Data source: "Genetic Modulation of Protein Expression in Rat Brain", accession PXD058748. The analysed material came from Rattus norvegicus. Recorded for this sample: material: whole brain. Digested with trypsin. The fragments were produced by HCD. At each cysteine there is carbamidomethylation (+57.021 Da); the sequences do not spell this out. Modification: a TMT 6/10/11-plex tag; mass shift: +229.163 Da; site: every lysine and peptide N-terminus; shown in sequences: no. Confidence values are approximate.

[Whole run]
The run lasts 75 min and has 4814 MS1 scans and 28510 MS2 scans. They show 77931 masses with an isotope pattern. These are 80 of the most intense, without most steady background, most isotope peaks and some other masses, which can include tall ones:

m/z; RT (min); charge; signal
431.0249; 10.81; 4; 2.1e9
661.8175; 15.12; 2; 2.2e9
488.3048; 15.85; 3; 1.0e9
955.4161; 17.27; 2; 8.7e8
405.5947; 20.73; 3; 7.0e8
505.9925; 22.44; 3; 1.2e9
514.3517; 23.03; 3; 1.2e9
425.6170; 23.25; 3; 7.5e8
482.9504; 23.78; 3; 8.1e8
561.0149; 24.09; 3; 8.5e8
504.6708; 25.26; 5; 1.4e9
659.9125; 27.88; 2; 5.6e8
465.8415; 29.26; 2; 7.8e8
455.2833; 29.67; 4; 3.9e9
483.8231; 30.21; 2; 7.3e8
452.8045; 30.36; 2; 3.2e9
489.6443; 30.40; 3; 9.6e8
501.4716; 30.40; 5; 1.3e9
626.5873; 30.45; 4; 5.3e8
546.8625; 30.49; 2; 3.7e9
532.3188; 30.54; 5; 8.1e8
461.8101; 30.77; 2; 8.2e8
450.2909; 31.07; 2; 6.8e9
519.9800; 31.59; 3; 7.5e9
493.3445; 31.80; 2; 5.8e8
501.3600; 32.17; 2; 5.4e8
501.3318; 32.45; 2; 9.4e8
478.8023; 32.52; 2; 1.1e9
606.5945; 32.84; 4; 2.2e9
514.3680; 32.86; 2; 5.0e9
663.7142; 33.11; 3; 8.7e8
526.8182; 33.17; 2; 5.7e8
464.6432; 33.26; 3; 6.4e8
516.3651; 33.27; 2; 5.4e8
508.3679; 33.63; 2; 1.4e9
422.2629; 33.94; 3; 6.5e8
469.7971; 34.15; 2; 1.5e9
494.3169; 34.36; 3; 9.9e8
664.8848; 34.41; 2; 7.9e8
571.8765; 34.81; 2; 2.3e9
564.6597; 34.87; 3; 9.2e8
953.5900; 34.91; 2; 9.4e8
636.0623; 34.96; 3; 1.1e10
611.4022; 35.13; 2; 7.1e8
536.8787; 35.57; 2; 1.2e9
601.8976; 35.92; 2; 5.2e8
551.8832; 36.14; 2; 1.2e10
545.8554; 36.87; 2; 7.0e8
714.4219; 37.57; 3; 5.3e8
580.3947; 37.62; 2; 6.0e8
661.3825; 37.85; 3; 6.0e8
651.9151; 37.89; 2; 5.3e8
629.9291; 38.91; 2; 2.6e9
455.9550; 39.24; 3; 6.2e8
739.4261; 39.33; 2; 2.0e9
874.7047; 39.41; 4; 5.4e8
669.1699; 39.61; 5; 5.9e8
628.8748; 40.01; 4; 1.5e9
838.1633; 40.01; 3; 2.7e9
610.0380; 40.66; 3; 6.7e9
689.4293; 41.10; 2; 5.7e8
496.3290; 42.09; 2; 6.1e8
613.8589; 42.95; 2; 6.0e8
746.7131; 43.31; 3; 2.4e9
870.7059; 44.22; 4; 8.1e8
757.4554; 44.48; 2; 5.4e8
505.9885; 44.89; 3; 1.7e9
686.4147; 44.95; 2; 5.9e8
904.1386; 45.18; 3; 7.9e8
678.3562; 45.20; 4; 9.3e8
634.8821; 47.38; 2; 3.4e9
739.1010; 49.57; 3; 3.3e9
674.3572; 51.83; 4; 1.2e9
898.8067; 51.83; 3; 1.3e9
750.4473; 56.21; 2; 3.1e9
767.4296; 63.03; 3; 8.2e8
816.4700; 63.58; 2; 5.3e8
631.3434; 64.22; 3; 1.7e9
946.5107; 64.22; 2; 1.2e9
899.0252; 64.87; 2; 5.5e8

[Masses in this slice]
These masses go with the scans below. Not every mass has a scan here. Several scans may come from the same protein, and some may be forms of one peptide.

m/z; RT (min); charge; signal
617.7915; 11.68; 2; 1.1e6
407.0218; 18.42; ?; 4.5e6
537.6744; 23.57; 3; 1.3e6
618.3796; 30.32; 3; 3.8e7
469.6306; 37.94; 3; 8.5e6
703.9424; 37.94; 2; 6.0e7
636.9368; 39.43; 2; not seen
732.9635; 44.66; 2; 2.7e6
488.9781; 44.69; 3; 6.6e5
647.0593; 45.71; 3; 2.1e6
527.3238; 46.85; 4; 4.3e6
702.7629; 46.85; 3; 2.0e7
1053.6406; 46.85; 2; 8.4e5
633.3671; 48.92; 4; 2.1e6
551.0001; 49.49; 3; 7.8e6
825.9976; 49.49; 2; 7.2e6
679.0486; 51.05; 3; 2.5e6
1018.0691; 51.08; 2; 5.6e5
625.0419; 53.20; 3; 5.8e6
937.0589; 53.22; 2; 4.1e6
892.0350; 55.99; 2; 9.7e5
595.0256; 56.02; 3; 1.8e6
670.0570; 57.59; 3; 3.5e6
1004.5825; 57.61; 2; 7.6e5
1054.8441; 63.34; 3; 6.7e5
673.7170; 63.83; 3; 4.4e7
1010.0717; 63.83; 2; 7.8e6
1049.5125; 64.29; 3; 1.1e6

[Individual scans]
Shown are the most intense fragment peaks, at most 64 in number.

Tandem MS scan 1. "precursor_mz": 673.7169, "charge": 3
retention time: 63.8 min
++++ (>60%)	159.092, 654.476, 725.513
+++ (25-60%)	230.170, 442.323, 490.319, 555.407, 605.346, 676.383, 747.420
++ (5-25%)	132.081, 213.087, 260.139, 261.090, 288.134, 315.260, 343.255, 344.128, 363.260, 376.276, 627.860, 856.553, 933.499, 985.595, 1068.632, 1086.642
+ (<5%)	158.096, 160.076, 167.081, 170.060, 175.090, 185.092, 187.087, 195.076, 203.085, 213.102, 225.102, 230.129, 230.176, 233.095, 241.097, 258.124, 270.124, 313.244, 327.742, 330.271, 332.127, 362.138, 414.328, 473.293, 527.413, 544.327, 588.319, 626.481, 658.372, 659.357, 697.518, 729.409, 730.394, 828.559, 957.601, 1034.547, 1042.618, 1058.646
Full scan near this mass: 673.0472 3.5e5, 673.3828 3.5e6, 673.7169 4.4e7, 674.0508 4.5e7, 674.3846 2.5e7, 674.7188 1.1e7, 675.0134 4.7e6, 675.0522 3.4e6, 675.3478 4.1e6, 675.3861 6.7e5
Peak assignments: y_1 376.276; y_2 490.319; y_3 605.346; y_4 676.383; y_5 747.420; y_6 933.499; y_7 1034.547; b_1 343.255; b_2 442.323; b_3 555.407; b_4 654.476; b_5 725.513; b_6 856.553; b_7 985.595; b_8 1086.642; y_2-17 473.293; y_3-17 588.319; y_4-18 658.372; y_4-17 659.357; y_5-18 729.409; y_5-17 730.394; b_8-18 1068.632; a_1 315.260; a_2 414.328; a_3 527.413; a_4 626.481; a_5 697.518; a_6 828.559; a_7 957.601; a_8 1058.646; internal AM-28 175.090; internal AM 203.085; internal WA-28 230.129; internal ME-28 233.095; internal WA 258.124; internal TW-28 260.139; internal ME 261.090; internal TW-18 270.124; internal TW 288.134; internal AME 332.127; internal MET-18 344.128; internal MET 362.138; imm(W) 159.092; tag ion 230.170
Plausible peptides:
- IVLVAMETWAADNK, probability 0.99
Protein: ADAM metallopeptidase domain 22 (Adam22, A0A8I5Y6E8)

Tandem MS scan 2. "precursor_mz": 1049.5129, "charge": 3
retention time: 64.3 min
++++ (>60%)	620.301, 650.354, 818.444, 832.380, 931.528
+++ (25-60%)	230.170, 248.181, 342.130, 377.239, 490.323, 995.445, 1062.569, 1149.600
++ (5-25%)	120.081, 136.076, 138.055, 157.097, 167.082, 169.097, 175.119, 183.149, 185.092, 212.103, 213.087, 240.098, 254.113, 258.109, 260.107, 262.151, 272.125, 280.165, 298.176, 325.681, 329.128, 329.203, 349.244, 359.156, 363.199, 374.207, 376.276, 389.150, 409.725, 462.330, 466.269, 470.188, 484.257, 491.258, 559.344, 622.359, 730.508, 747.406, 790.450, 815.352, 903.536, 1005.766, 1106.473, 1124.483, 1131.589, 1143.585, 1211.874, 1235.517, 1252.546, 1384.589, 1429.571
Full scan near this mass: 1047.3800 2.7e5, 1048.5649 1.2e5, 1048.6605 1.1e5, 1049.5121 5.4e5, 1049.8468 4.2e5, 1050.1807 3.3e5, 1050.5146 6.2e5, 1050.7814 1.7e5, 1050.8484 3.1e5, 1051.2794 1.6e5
Peak assignments: y_1 175.119; y_2 262.151; y_3 363.199; y_4 491.258; y_5 620.301; y_7 832.380; y_8 995.445; y_9 1124.483; y_10 1252.546; b_1 377.239; b_2 490.323; b_3 650.354; b_4 747.406; b_5 818.444; b_6 931.528; b_7 1062.569; b_8 1149.600; y_7-17 815.352; y_9-18 1106.473; y_10-17 1235.517; b_8-18 1131.589; a_1 349.244; a_2 462.330; a_3 622.359; a_5 790.450; a_6 903.536; internal SP-28 157.097; internal SP-18 167.082; internal PA 169.097; internal SP 185.092; internal PD 213.087; internal QE-18 240.098; internal SPS-18 254.113; internal QE 258.109; internal MQ 260.107; internal SPS 272.125; internal PSL-18 280.165; internal PSL 298.176; internal CPA 329.128; internal PDE 342.130; internal EQT 359.156; internal MQE 389.150; internal PDEQ 470.188; imm(F) 120.081; imm(Y) 136.076; tag ion 230.170
Plausible peptides:
- FLCPAIMSPSLFGLMQEYPDEQTSR, probability 0.99
Protein: Ras/Rap GTPase-activating protein SynGAP (Syngap1, Q9QUH6)

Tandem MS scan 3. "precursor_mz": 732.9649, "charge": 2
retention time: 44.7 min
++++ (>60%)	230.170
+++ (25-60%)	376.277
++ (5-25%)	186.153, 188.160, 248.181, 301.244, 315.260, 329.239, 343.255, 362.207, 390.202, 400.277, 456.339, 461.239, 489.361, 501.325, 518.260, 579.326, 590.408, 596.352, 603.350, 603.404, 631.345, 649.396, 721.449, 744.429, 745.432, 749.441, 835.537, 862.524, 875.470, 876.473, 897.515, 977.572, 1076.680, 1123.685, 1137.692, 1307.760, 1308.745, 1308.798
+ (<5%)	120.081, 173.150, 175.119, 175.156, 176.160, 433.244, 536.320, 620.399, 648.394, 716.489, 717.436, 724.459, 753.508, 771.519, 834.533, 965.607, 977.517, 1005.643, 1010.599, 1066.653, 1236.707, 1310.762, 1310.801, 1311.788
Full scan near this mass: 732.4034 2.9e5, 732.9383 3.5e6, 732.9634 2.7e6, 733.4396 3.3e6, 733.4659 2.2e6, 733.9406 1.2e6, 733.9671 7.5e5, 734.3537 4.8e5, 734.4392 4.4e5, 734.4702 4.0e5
Peak assignments: y_1 376.277; y_2 489.361; y_3 603.404; y_4 716.489; b_1 329.239; b_2 400.277; b_3 501.325; b_4 648.394; b_5 749.441; b_6 862.524; a_1 301.244; a_4 620.399; internal FTI 362.207; imm(F) 120.081; tag ion 230.170
Plausible peptides:
- VATFTINIK, probability 0.99
Protein: Trafficking protein particle complex subunit 9 (Trappc9, D3ZJK6)
Looks chimeric with: CAGLLMTLK (2+, m/z 732.94): b_2 461.239; b_3 518.260; y_3 590.408; b_4 631.345; y_4 721.449; b_5 744.429; y_5 834.533; b_6 875.470

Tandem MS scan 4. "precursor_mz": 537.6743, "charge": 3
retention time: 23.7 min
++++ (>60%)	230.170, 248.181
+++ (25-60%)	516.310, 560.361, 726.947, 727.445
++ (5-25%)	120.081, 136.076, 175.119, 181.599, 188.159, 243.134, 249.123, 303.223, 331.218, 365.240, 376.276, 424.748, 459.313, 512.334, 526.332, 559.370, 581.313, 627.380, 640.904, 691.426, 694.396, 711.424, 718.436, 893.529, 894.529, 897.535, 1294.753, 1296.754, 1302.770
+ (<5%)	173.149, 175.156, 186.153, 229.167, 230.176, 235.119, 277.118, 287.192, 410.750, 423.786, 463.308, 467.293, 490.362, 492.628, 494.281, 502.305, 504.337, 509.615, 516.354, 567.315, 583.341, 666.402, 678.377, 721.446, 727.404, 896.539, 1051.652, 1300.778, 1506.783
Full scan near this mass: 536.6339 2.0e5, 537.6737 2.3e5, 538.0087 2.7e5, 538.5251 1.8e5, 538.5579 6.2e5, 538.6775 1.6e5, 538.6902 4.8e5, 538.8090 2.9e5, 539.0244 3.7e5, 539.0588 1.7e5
Peak assignments: y_1 376.276; y_2 463.308; y_3 560.361; y_4^2 459.313; y_6^2 559.370; y_7^2 640.904; b_1 331.218; b_2 494.281; b_3 581.313; b_4 694.396; b_5 1051.652; b_5^2 526.332; a_1 303.223; a_4 666.402; internal YSLK 721.446; imm(Y) 136.076; tag ion 230.170
Plausible peptides:
- TYSLKPSK, probability 0.99
Protein: Nipsnap homolog 3A (C. elegans) (Nipsnap3b, A0A8I6G695)

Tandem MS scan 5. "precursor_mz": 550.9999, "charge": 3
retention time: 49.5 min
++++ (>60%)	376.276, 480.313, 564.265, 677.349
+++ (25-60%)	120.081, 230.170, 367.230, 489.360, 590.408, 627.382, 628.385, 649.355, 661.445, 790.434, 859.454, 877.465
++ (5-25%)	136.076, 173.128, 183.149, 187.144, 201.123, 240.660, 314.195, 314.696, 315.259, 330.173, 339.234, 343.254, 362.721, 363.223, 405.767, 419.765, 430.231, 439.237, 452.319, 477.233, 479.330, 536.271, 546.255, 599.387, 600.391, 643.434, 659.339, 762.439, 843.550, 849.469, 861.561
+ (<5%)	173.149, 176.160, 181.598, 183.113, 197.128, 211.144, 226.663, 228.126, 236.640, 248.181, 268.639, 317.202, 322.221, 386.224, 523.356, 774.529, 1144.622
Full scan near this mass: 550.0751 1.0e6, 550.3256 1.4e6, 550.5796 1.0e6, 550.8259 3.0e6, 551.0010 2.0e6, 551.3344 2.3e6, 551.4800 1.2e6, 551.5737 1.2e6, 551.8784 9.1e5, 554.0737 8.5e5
Peak assignments: y_1 376.276; y_2 489.360; y_3 590.408; y_4 661.445; y_5 774.529; y_6 861.561; b_1 317.202; b_2 477.233; b_3 564.265; b_4 677.349; b_5 790.434; b_6 877.465; y_4-18 643.434; y_4-18^2 322.221; y_6-18 843.550; b_3-18 546.255; b_4-18 659.339; b_6-18 859.454; b_9-18 1144.622; a_3 536.271; a_4 649.355; a_5 762.439; a_6 849.469; internal SL-28 173.128; internal SL-18 183.113; internal SL 201.123; tag ion 230.170
Plausible peptides:
- SCSLLSLATIK, probability 0.99
Protein: E3 ubiquitin-protein ligase LRSAM1 (Lrsam1, A0A8I6AEY5)

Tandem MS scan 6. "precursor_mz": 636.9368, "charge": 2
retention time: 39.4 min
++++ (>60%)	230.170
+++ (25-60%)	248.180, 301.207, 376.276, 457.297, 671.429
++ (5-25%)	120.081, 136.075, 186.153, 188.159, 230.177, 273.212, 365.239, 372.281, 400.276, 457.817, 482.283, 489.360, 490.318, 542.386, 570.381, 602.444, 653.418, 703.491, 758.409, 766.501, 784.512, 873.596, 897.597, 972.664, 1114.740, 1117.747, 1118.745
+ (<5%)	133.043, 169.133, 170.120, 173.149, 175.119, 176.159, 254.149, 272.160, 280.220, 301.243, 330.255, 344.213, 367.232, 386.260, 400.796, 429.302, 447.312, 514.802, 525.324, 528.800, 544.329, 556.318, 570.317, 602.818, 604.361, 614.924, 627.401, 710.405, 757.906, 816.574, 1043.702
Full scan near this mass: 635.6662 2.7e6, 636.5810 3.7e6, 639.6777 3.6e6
Peak assignments: y_1 376.276; y_2 489.360; y_3 602.444; y_4 703.491; y_5 816.574; y_6 873.596; y_7 972.664; b_1 301.207; b_2 400.276; b_3 457.297; b_4 570.381; b_5 671.429; b_6 784.512; b_7 897.597; b_5-18 653.418; b_6-18 766.501; a_1 273.212; a_2 372.281; a_3 429.302; a_4 542.386; internal GIT-18 254.149; internal GIT 272.160; tag ion 230.170
Plausible peptides:
- AVGITLIK, probability 0.99
Protein: Glycerol-3-phosphate dehydrogenase [NAD(+)] (Gpd1l, D3ZAP9)

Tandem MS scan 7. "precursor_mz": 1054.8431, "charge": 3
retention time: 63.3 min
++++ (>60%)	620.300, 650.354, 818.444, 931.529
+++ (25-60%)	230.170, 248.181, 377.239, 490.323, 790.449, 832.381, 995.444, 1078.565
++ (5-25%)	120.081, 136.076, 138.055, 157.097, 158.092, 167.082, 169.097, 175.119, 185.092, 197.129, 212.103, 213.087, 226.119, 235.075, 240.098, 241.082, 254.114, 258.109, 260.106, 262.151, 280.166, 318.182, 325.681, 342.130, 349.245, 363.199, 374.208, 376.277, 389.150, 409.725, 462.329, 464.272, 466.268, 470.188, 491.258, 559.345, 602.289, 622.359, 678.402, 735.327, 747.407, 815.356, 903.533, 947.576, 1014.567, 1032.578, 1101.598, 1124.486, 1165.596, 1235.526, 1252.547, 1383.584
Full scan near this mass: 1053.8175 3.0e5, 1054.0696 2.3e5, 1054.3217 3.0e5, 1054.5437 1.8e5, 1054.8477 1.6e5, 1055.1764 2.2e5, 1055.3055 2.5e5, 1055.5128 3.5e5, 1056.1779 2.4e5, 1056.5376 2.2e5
Compared with scan 2, this peptide measures about 15.99 Da heavier. The peaks in common include that scan's y_2, y_3, y_4, y_5, y_7, y_8, y_9 and y_10. Shifted by that mass: scan 2's b_7 to 1078.565, b_8 to 1165.596.
Peak assignments: y_1 175.119; y_2 262.151; y_3 363.199; y_4 491.258; y_5 620.300; y_6 735.327; y_7 832.381; y_8 995.444; y_9 1124.486; y_10 1252.547; y_11 1383.584; b_1 377.239; b_2 490.323; b_3 650.354; b_4 747.407; b_5 818.444; b_6 931.529; b_7 1078.565; b_8 1165.596; y_1-17 158.092; y_5-18 602.289; y_7-17 815.356; y_10-17 1235.526; b_7-64 1014.567; b_8-64 1101.598; a_1 349.245; a_2 462.329; a_3 622.359; a_5 790.449; a_6 903.533; internal SP-28 157.097; internal SP-18 167.082; internal PA 169.097; internal SP 185.092; internal PD 213.087; internal M[Oxidation]S 235.075; internal QE-18 240.098; internal QE 258.109; internal MQ 260.106; internal LFG 318.182; internal PDE 342.130; internal MQE 389.150; internal PDEQ 470.188; imm(F) 120.081; imm(Y) 136.076; tag ion 230.170
Plausible peptides:
- FLCPAIM[Oxidation]SPSLFGLMQEYPDEQTSR, probability 0.99
Protein: Ras/Rap GTPase-activating protein SynGAP (Syngap1, Q9QUH6)

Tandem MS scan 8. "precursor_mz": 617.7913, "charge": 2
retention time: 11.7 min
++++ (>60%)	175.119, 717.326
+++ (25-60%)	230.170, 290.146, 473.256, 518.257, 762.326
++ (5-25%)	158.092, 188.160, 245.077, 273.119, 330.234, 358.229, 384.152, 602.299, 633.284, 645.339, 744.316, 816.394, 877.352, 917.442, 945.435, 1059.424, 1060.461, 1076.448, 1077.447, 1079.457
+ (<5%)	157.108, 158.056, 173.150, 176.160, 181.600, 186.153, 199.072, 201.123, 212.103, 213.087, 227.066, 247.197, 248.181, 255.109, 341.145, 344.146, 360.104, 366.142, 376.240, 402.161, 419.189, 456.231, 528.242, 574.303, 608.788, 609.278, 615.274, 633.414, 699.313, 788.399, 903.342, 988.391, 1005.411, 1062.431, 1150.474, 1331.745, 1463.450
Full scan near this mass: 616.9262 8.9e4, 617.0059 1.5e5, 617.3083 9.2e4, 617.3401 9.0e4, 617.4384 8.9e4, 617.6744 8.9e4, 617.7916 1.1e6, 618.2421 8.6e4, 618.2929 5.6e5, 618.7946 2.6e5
Peak assignments: y_1 175.119; y_2 290.146; y_3 419.189; y_4 518.257; y_5 633.284; y_6 762.326; y_7 877.352; b_1 358.229; b_2 473.256; b_3 602.299; b_4 717.326; b_5 816.394; b_6 945.435; b_7 1060.461; y_1-18 157.108; y_1-17 158.092; y_2-17 273.119; y_3-17 402.161; y_5-18 615.274; y_6-18 744.316; b_2-17 456.231; b_4-18 699.313; a_1 330.234; a_3 574.303; a_5 788.399; a_6 917.442; p-18^2 608.788; p-17^2 609.278; internal DE-18 227.066; internal DE 245.077; internal EDV 344.146; internal DED 360.104; tag ion 230.170
Plausible peptides:
- QDEDVEDR, probability 0.99
Protein: Partitioning defective 3 homolog (Pard3, Q9Z340)

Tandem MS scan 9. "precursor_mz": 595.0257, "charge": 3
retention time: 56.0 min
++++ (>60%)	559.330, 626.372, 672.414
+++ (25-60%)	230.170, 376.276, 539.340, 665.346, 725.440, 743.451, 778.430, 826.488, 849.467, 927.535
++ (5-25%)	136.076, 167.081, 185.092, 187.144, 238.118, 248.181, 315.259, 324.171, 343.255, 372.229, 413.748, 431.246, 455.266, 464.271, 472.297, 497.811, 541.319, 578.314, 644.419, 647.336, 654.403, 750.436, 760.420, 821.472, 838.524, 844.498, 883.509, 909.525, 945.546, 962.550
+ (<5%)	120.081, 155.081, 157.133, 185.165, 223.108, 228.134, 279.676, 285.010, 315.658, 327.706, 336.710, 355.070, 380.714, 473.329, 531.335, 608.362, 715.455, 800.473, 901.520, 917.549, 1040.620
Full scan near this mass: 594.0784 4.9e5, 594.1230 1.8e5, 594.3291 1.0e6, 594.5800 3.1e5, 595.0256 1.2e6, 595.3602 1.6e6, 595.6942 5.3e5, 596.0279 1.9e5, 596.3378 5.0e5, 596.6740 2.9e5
Peak assignments: y_1 376.276; y_2 539.340; y_3 626.372; y_4 725.440; y_5 838.524; y_7 1040.620; b_1 343.255; b_2 472.297; b_3 559.330; b_4 672.414; b_5 743.451; b_6 844.498; b_7 945.546; y_3-18 608.362; b_3-18 541.319; b_4-18 654.403; b_6-18 826.488; b_7-18 927.535; a_1 315.259; a_3 531.335; a_4 644.419; a_5 715.455; a_7 917.549; imm(Y) 136.076; tag ion 230.170
Plausible peptides:
- LESIATTLVSYK, probability 0.99
Protein: Ankyrin repeat and FYVE domain containing 1 (Ankfy1, A0A8I5Y6Q8)

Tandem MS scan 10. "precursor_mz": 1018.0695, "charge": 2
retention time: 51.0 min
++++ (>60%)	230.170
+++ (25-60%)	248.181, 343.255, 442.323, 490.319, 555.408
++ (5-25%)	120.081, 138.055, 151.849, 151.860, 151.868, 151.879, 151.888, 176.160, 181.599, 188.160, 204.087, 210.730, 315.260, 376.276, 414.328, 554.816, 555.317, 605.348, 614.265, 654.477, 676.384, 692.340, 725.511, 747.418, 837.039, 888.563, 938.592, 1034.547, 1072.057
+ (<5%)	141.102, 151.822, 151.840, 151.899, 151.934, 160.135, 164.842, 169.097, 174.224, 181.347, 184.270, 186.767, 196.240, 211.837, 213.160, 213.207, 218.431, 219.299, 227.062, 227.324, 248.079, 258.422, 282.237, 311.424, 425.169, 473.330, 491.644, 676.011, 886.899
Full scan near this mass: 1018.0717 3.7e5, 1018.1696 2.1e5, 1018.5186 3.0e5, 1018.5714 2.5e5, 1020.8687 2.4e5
Compared with scan 1, the neutral mass is about 16.00 Da heavier. Recurring here: scan 1's b_4, b_5, y_1, y_2, y_3, y_4, y_5 and y_7.
Peak assignments: y_1 376.276; y_2 490.319; y_3 605.348; y_4 676.384; y_5 747.418; y_7 1034.547; b_1 343.255; b_2 442.323; b_3 555.408; b_4 654.477; b_5 725.511; a_1 315.260; a_2 414.328; tag ion 230.170
Plausible peptides:
- IVLVAM[Oxidation]ETWAADNK, probability 0.99
Protein: ADAM metallopeptidase domain 22 (Adam22, A0A8I5Y6E8)

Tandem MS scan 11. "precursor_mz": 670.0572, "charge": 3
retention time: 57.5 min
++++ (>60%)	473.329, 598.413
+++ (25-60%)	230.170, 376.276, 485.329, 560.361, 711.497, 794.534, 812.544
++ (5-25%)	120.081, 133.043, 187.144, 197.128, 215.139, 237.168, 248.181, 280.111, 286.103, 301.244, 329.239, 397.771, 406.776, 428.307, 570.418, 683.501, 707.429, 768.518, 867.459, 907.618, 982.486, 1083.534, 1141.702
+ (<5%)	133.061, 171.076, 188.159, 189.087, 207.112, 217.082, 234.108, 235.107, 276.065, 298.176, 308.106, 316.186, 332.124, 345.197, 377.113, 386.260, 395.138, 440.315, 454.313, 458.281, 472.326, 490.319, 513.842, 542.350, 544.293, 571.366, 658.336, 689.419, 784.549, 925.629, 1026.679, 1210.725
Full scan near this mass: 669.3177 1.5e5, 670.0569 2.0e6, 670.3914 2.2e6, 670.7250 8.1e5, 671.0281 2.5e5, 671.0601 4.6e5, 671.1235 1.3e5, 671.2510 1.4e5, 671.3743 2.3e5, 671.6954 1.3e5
Peak assignments: y_1 376.276; y_2 473.329; y_2^2 237.168; y_3 560.361; y_4 707.429; y_5 867.459; y_6 982.486; y_7 1083.534; b_1 329.239; b_2 428.307; b_3 485.329; b_4 598.413; b_5 711.497; b_6 812.544; b_7 925.629; b_8 1026.679; b_9 1141.702; y_3-18 542.350; y_4-18 689.419; b_6-18 794.534; b_7-18 907.618; a_1 301.244; a_4 570.418; a_5 683.501; a_6 784.549; internal IT-28 187.144; internal TD-28 189.087; internal IT-18 197.128; internal FS-28 207.112; internal IT 215.139; internal TD 217.082; internal FS 235.107; internal DC 276.065; internal CF-28 280.111; internal TIT-18 298.176; internal CF 308.106; internal TIT 316.186; internal TDC 377.113; internal CFS 395.138; imm(F) 120.081; imm(C(cam)) 133.043; tag ion 230.170
Plausible peptides:
- VVGLITITDCFSPK, probability 0.99
Protein: Trafficking protein particle complex subunit 9 (Trappc9, D3ZJK6)

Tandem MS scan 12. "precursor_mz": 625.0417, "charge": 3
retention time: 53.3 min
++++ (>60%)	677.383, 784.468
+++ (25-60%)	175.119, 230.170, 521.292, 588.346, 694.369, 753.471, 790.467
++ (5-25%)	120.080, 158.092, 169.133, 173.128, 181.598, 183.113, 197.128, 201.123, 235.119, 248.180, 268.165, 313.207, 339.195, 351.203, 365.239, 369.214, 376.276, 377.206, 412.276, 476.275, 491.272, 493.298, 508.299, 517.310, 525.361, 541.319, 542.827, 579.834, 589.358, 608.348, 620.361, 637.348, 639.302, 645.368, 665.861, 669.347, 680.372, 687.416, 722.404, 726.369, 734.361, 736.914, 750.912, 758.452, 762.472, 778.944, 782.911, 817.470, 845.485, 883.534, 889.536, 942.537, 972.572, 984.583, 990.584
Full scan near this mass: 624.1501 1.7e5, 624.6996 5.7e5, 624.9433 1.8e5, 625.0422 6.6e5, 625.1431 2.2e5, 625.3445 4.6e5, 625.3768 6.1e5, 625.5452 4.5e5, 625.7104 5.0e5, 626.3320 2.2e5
Peak assignments: y_1 175.119; y_5 517.310; y_6 588.346; y_7 687.416; y_8 784.468; y_9 883.534; y_10 984.583; y_15^2 758.452; b_3 521.292; b_4 620.361; b_5 677.383; b_6 790.467; b_7 889.536; b_8 990.584; y_1-17 158.092; b_8-18 972.572; a_3 493.298; a_6 762.472; internal VP-28 169.133; internal VT-28 173.128; internal VT-18 183.113; internal VP 197.128; internal VT 201.123; internal PVA 268.165; internal PVAT 369.214; tag ion 230.170
Plausible peptides:
- AGYVGLVTVPVATLAGR, probability 0.99
Protein: Ras/Rap GTPase-activating protein SynGAP (Syngap1, Q9QUH6)

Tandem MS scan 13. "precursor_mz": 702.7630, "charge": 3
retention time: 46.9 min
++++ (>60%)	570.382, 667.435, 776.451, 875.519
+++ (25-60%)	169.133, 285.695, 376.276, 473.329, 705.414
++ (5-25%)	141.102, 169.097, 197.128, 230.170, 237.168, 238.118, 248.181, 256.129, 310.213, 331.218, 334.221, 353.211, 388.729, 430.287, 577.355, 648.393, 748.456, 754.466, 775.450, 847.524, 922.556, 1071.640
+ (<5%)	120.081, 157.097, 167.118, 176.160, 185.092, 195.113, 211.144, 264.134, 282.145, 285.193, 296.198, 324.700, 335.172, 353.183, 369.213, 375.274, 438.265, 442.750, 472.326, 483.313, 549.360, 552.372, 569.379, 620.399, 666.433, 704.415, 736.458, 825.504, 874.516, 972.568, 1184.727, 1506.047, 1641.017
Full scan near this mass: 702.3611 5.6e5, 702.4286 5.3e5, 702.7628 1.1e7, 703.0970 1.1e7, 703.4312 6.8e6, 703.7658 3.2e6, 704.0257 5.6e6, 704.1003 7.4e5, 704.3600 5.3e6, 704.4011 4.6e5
Peak assignments: y_1 376.276; y_2 473.329; y_2^2 237.168; y_3 570.382; y_3^2 285.695; y_4 667.435; y_4^2 334.221; y_5 754.466; y_6 825.504; y_7 922.556; b_1 331.218; b_2 430.287; b_3 577.355; b_4 648.393; b_5 705.414; b_6 776.451; b_7 875.519; b_8 972.568; b_9 1071.640; b_10 1184.727; y_3-18 552.372; y_5-18 736.458; a_3 549.360; a_4 620.399; a_6 748.456; a_7 847.524; internal PA-28 141.102; internal SP-28 157.097; internal PP-28 167.118; internal PA 169.097; internal VP-28 169.133; internal SP 185.092; internal PP 195.113; internal VP 197.128; internal LP 211.144; internal PAS-18 238.118; internal PAS 256.129; internal SPP-18 264.134; internal SPP 282.145; internal VPV 296.198; internal PVL 310.213; internal PASP 353.183; internal LPAS 369.213; imm(F) 120.081; tag ion 230.170
Plausible peptides:
- TVFAGAVPVLPASPPPK, probability 0.99
Protein: Epidermal growth factor receptor substrate 15-like 1 (Eps15l1, A0A8I6A726)

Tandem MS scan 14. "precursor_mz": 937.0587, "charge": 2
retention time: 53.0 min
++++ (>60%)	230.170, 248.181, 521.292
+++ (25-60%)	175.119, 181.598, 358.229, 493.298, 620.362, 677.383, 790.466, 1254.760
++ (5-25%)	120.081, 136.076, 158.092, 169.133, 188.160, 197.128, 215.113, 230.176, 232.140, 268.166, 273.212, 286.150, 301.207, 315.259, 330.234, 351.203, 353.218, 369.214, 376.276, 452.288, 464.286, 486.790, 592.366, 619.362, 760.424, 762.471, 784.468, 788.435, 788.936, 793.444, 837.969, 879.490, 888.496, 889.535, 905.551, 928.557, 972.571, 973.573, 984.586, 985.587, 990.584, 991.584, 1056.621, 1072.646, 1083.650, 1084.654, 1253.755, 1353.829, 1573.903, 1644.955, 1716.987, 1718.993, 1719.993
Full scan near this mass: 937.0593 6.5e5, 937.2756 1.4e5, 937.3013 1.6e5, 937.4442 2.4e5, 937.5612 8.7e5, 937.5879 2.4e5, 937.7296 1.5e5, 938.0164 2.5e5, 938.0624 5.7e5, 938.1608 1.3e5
The same neutral mass as scan 12, in a different charge state and at about the same time. Shared peaks include that scan's b_4, b_5, b_6, b_7, b_8, y_1, y_8 and y_10.
Peak assignments: y_1 175.119; y_2 232.140; y_8 784.468; y_10 984.586; y_11 1083.650; y_13 1253.755; b_1 301.207; b_2 358.229; b_3 521.292; b_4 620.362; b_5 677.383; b_6 790.466; b_7 889.535; b_8 990.584; y_1-17 158.092; y_2-17 215.113; y_3-17 286.150; b_8-18 972.571; a_1 273.212; a_2 330.234; a_3 493.298; a_4 592.366; a_6 762.471; internal VP-28 169.133; internal VP 197.128; internal PVA 268.166; internal PVAT 369.214; imm(Y) 136.076; tag ion 230.170; b_8 M+1 991.584; y_11 M+1 1084.654
Plausible peptides:
- AGYVGLVTVPVATLAGR, probability 0.99
Protein: Ras/Rap GTPase-activating protein SynGAP (Syngap1, Q9QUH6)

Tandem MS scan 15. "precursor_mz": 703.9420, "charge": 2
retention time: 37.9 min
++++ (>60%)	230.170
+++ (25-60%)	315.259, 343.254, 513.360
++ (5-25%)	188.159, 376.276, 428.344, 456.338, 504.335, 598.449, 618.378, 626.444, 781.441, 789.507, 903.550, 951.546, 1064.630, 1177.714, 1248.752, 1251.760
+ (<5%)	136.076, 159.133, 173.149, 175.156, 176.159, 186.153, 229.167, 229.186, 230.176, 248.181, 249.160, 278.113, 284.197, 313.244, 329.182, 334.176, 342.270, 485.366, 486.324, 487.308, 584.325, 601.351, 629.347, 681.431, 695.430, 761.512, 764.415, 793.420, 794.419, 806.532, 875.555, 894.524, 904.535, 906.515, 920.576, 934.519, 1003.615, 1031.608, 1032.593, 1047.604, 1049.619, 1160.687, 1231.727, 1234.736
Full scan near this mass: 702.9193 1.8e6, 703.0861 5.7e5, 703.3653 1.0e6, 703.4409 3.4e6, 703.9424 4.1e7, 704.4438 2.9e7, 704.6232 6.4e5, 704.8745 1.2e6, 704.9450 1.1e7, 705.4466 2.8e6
Peak assignments: y_1 376.276; y_2 504.335; y_3 618.378; y_4 781.441; y_5 894.524; y_6 951.546; y_7 1064.630; b_1 343.254; b_2 456.338; b_3 513.360; b_4 626.444; b_5 789.507; b_6 903.550; b_7 1031.608; y_2-18 486.324; y_2-17 487.308; y_3-17 601.351; y_4-17 764.415; y_6-17 934.519; y_7-17 1047.604; a_1 315.259; a_2 428.344; a_3 485.366; a_4 598.449; a_5 761.512; a_6 875.555; a_7 1003.615; p-17^2 695.430; internal YN 278.113; internal IGL 284.197; internal GLY 334.176; imm(Y) 136.076; tag ion 230.170
Plausible peptides:
- LIGLYNQK, probability 0.99
Protein: Vesicle amine transport 1-like (Vat1l, M0R3N4)

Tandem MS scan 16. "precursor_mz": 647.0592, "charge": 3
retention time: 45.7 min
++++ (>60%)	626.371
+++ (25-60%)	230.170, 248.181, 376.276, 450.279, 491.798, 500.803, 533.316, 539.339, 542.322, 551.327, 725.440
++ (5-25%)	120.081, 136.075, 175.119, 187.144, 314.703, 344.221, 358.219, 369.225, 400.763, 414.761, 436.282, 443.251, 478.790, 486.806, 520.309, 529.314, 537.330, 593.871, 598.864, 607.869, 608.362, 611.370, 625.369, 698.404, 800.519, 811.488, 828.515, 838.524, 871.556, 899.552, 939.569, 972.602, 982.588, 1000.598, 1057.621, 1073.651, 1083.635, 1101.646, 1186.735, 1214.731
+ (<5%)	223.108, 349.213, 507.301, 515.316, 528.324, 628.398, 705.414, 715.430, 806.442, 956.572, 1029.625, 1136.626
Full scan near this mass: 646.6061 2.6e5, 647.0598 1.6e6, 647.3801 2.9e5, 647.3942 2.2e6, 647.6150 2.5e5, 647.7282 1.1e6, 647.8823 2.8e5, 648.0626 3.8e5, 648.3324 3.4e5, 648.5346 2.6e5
Relative to scan 9, the neutral mass is about 156.10 Da heavier. Shared peaks include scan 9's y_1, y_2, y_3, y_4 and y_5. Moved by the same mass: scan 9's b_2 to 628.398 (b_3 here), b_3 to 715.430 (b_4 here), b_4 to 828.515 (b_5 here), b_5 to 899.552 (b_6 here), b_6 to 1000.598 (b_7 here).
Peak assignments: y_1 376.276; y_2 539.339; y_3 626.371; y_4 725.440; y_5 838.524; y_6 939.569; b_3 628.398; b_3^2 314.703; b_4 715.430; b_4^2 358.219; b_5 828.515; b_5^2 414.761; b_6 899.552; b_6^2 450.279; b_7 1000.598; b_7^2 500.803; b_8 1101.646; b_8^2 551.327; b_9 1214.731; b_9^2 607.869; y_3-18 608.362; b_3-17 611.370; b_4-17 698.404; b_4-18^2 349.213; b_5-17 811.488; b_7-18 982.588; b_7-18^2 491.798; b_8-18 1083.635; b_8-18^2 542.322; b_9-18^2 598.864; a_5 800.519; a_6 871.556; a_7 972.602; a_8 1073.651; a_9 1186.735; internal LESI 443.251; imm(Y) 136.075; tag ion 230.170
Plausible peptides:
- RLESIATTLVSYK, probability 0.99
Protein: Ankyrin repeat and FYVE domain containing 1 (Ankfy1, A0A8I5Y6Q8)

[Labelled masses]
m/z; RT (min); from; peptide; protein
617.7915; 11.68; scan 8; QDEDVEDR; Pard3
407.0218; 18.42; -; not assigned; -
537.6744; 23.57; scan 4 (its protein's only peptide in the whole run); TYSLKPSK; Nipsnap3b (rests on one peptide)
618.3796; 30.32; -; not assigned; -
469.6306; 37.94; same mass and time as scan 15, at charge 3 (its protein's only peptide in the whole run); LIGLYNQK; Vat1l (rests on one peptide)
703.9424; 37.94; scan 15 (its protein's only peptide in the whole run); LIGLYNQK; Vat1l (rests on one peptide)
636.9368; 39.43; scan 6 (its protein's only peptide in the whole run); AVGITLIK; Gpd1l (rests on one peptide)
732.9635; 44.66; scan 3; VATFTINIK; Trappc9
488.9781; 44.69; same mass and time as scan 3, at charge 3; VATFTINIK; Trappc9
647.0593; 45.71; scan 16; RLESIATTLVSYK; Ankfy1
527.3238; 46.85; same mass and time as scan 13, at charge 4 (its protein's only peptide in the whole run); TVFAGAVPVLPASPPPK; Eps15l1 (rests on one peptide)
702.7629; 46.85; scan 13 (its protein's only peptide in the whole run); TVFAGAVPVLPASPPPK; Eps15l1 (rests on one peptide)
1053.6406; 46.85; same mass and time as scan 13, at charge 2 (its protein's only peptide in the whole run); TVFAGAVPVLPASPPPK; Eps15l1 (rests on one peptide)
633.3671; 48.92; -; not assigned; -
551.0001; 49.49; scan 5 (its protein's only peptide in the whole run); SCSLLSLATIK; Lrsam1 (rests on one peptide)
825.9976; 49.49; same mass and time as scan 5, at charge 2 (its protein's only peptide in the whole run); SCSLLSLATIK; Lrsam1 (rests on one peptide)
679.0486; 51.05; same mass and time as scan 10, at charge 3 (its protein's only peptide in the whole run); IVLVAM[Oxidation]ETWAADNK; Adam22 (rests on one peptide)
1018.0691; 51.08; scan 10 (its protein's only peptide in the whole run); IVLVAM[Oxidation]ETWAADNK; Adam22 (rests on one peptide)
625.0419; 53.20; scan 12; AGYVGLVTVPVATLAGR; Syngap1
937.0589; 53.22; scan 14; AGYVGLVTVPVATLAGR; Syngap1
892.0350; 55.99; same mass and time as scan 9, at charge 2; LESIATTLVSYK; Ankfy1
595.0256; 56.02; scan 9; LESIATTLVSYK; Ankfy1
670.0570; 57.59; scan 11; VVGLITITDCFSPK; Trappc9
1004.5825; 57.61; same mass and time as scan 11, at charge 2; VVGLITITDCFSPK; Trappc9
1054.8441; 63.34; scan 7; FLCPAIM[Oxidation]SPSLFGLMQEYPDEQTSR; Syngap1
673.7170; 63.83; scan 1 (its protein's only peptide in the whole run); IVLVAMETWAADNK; Adam22 (rests on one peptide)
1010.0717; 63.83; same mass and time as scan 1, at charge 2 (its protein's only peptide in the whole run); IVLVAMETWAADNK; Adam22 (rests on one peptide)
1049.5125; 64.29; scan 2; FLCPAIMSPSLFGLMQEYPDEQTSR; Syngap1

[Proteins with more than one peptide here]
- Scans 2, 7, 12 and 14: 2 peptides of Ras/Rap GTPase-activating protein SynGAP (Syngap1, Q9QUH6). These scans cover residues 340-356 and 597-621 of its 1308 residues.
- Scans 3 and 11: 2 peptides of Trafficking protein particle complex subunit 9 (Trappc9, D3ZJK6). These scans cover residues 77-90 and 785-793 of its 925 residues.
- Scans 9 and 16: 2 peptides of Ankyrin repeat and FYVE domain containing 1 (Ankfy1, A0A8I5Y6Q8). These scans cover residues 277-289 of its 1179 residues.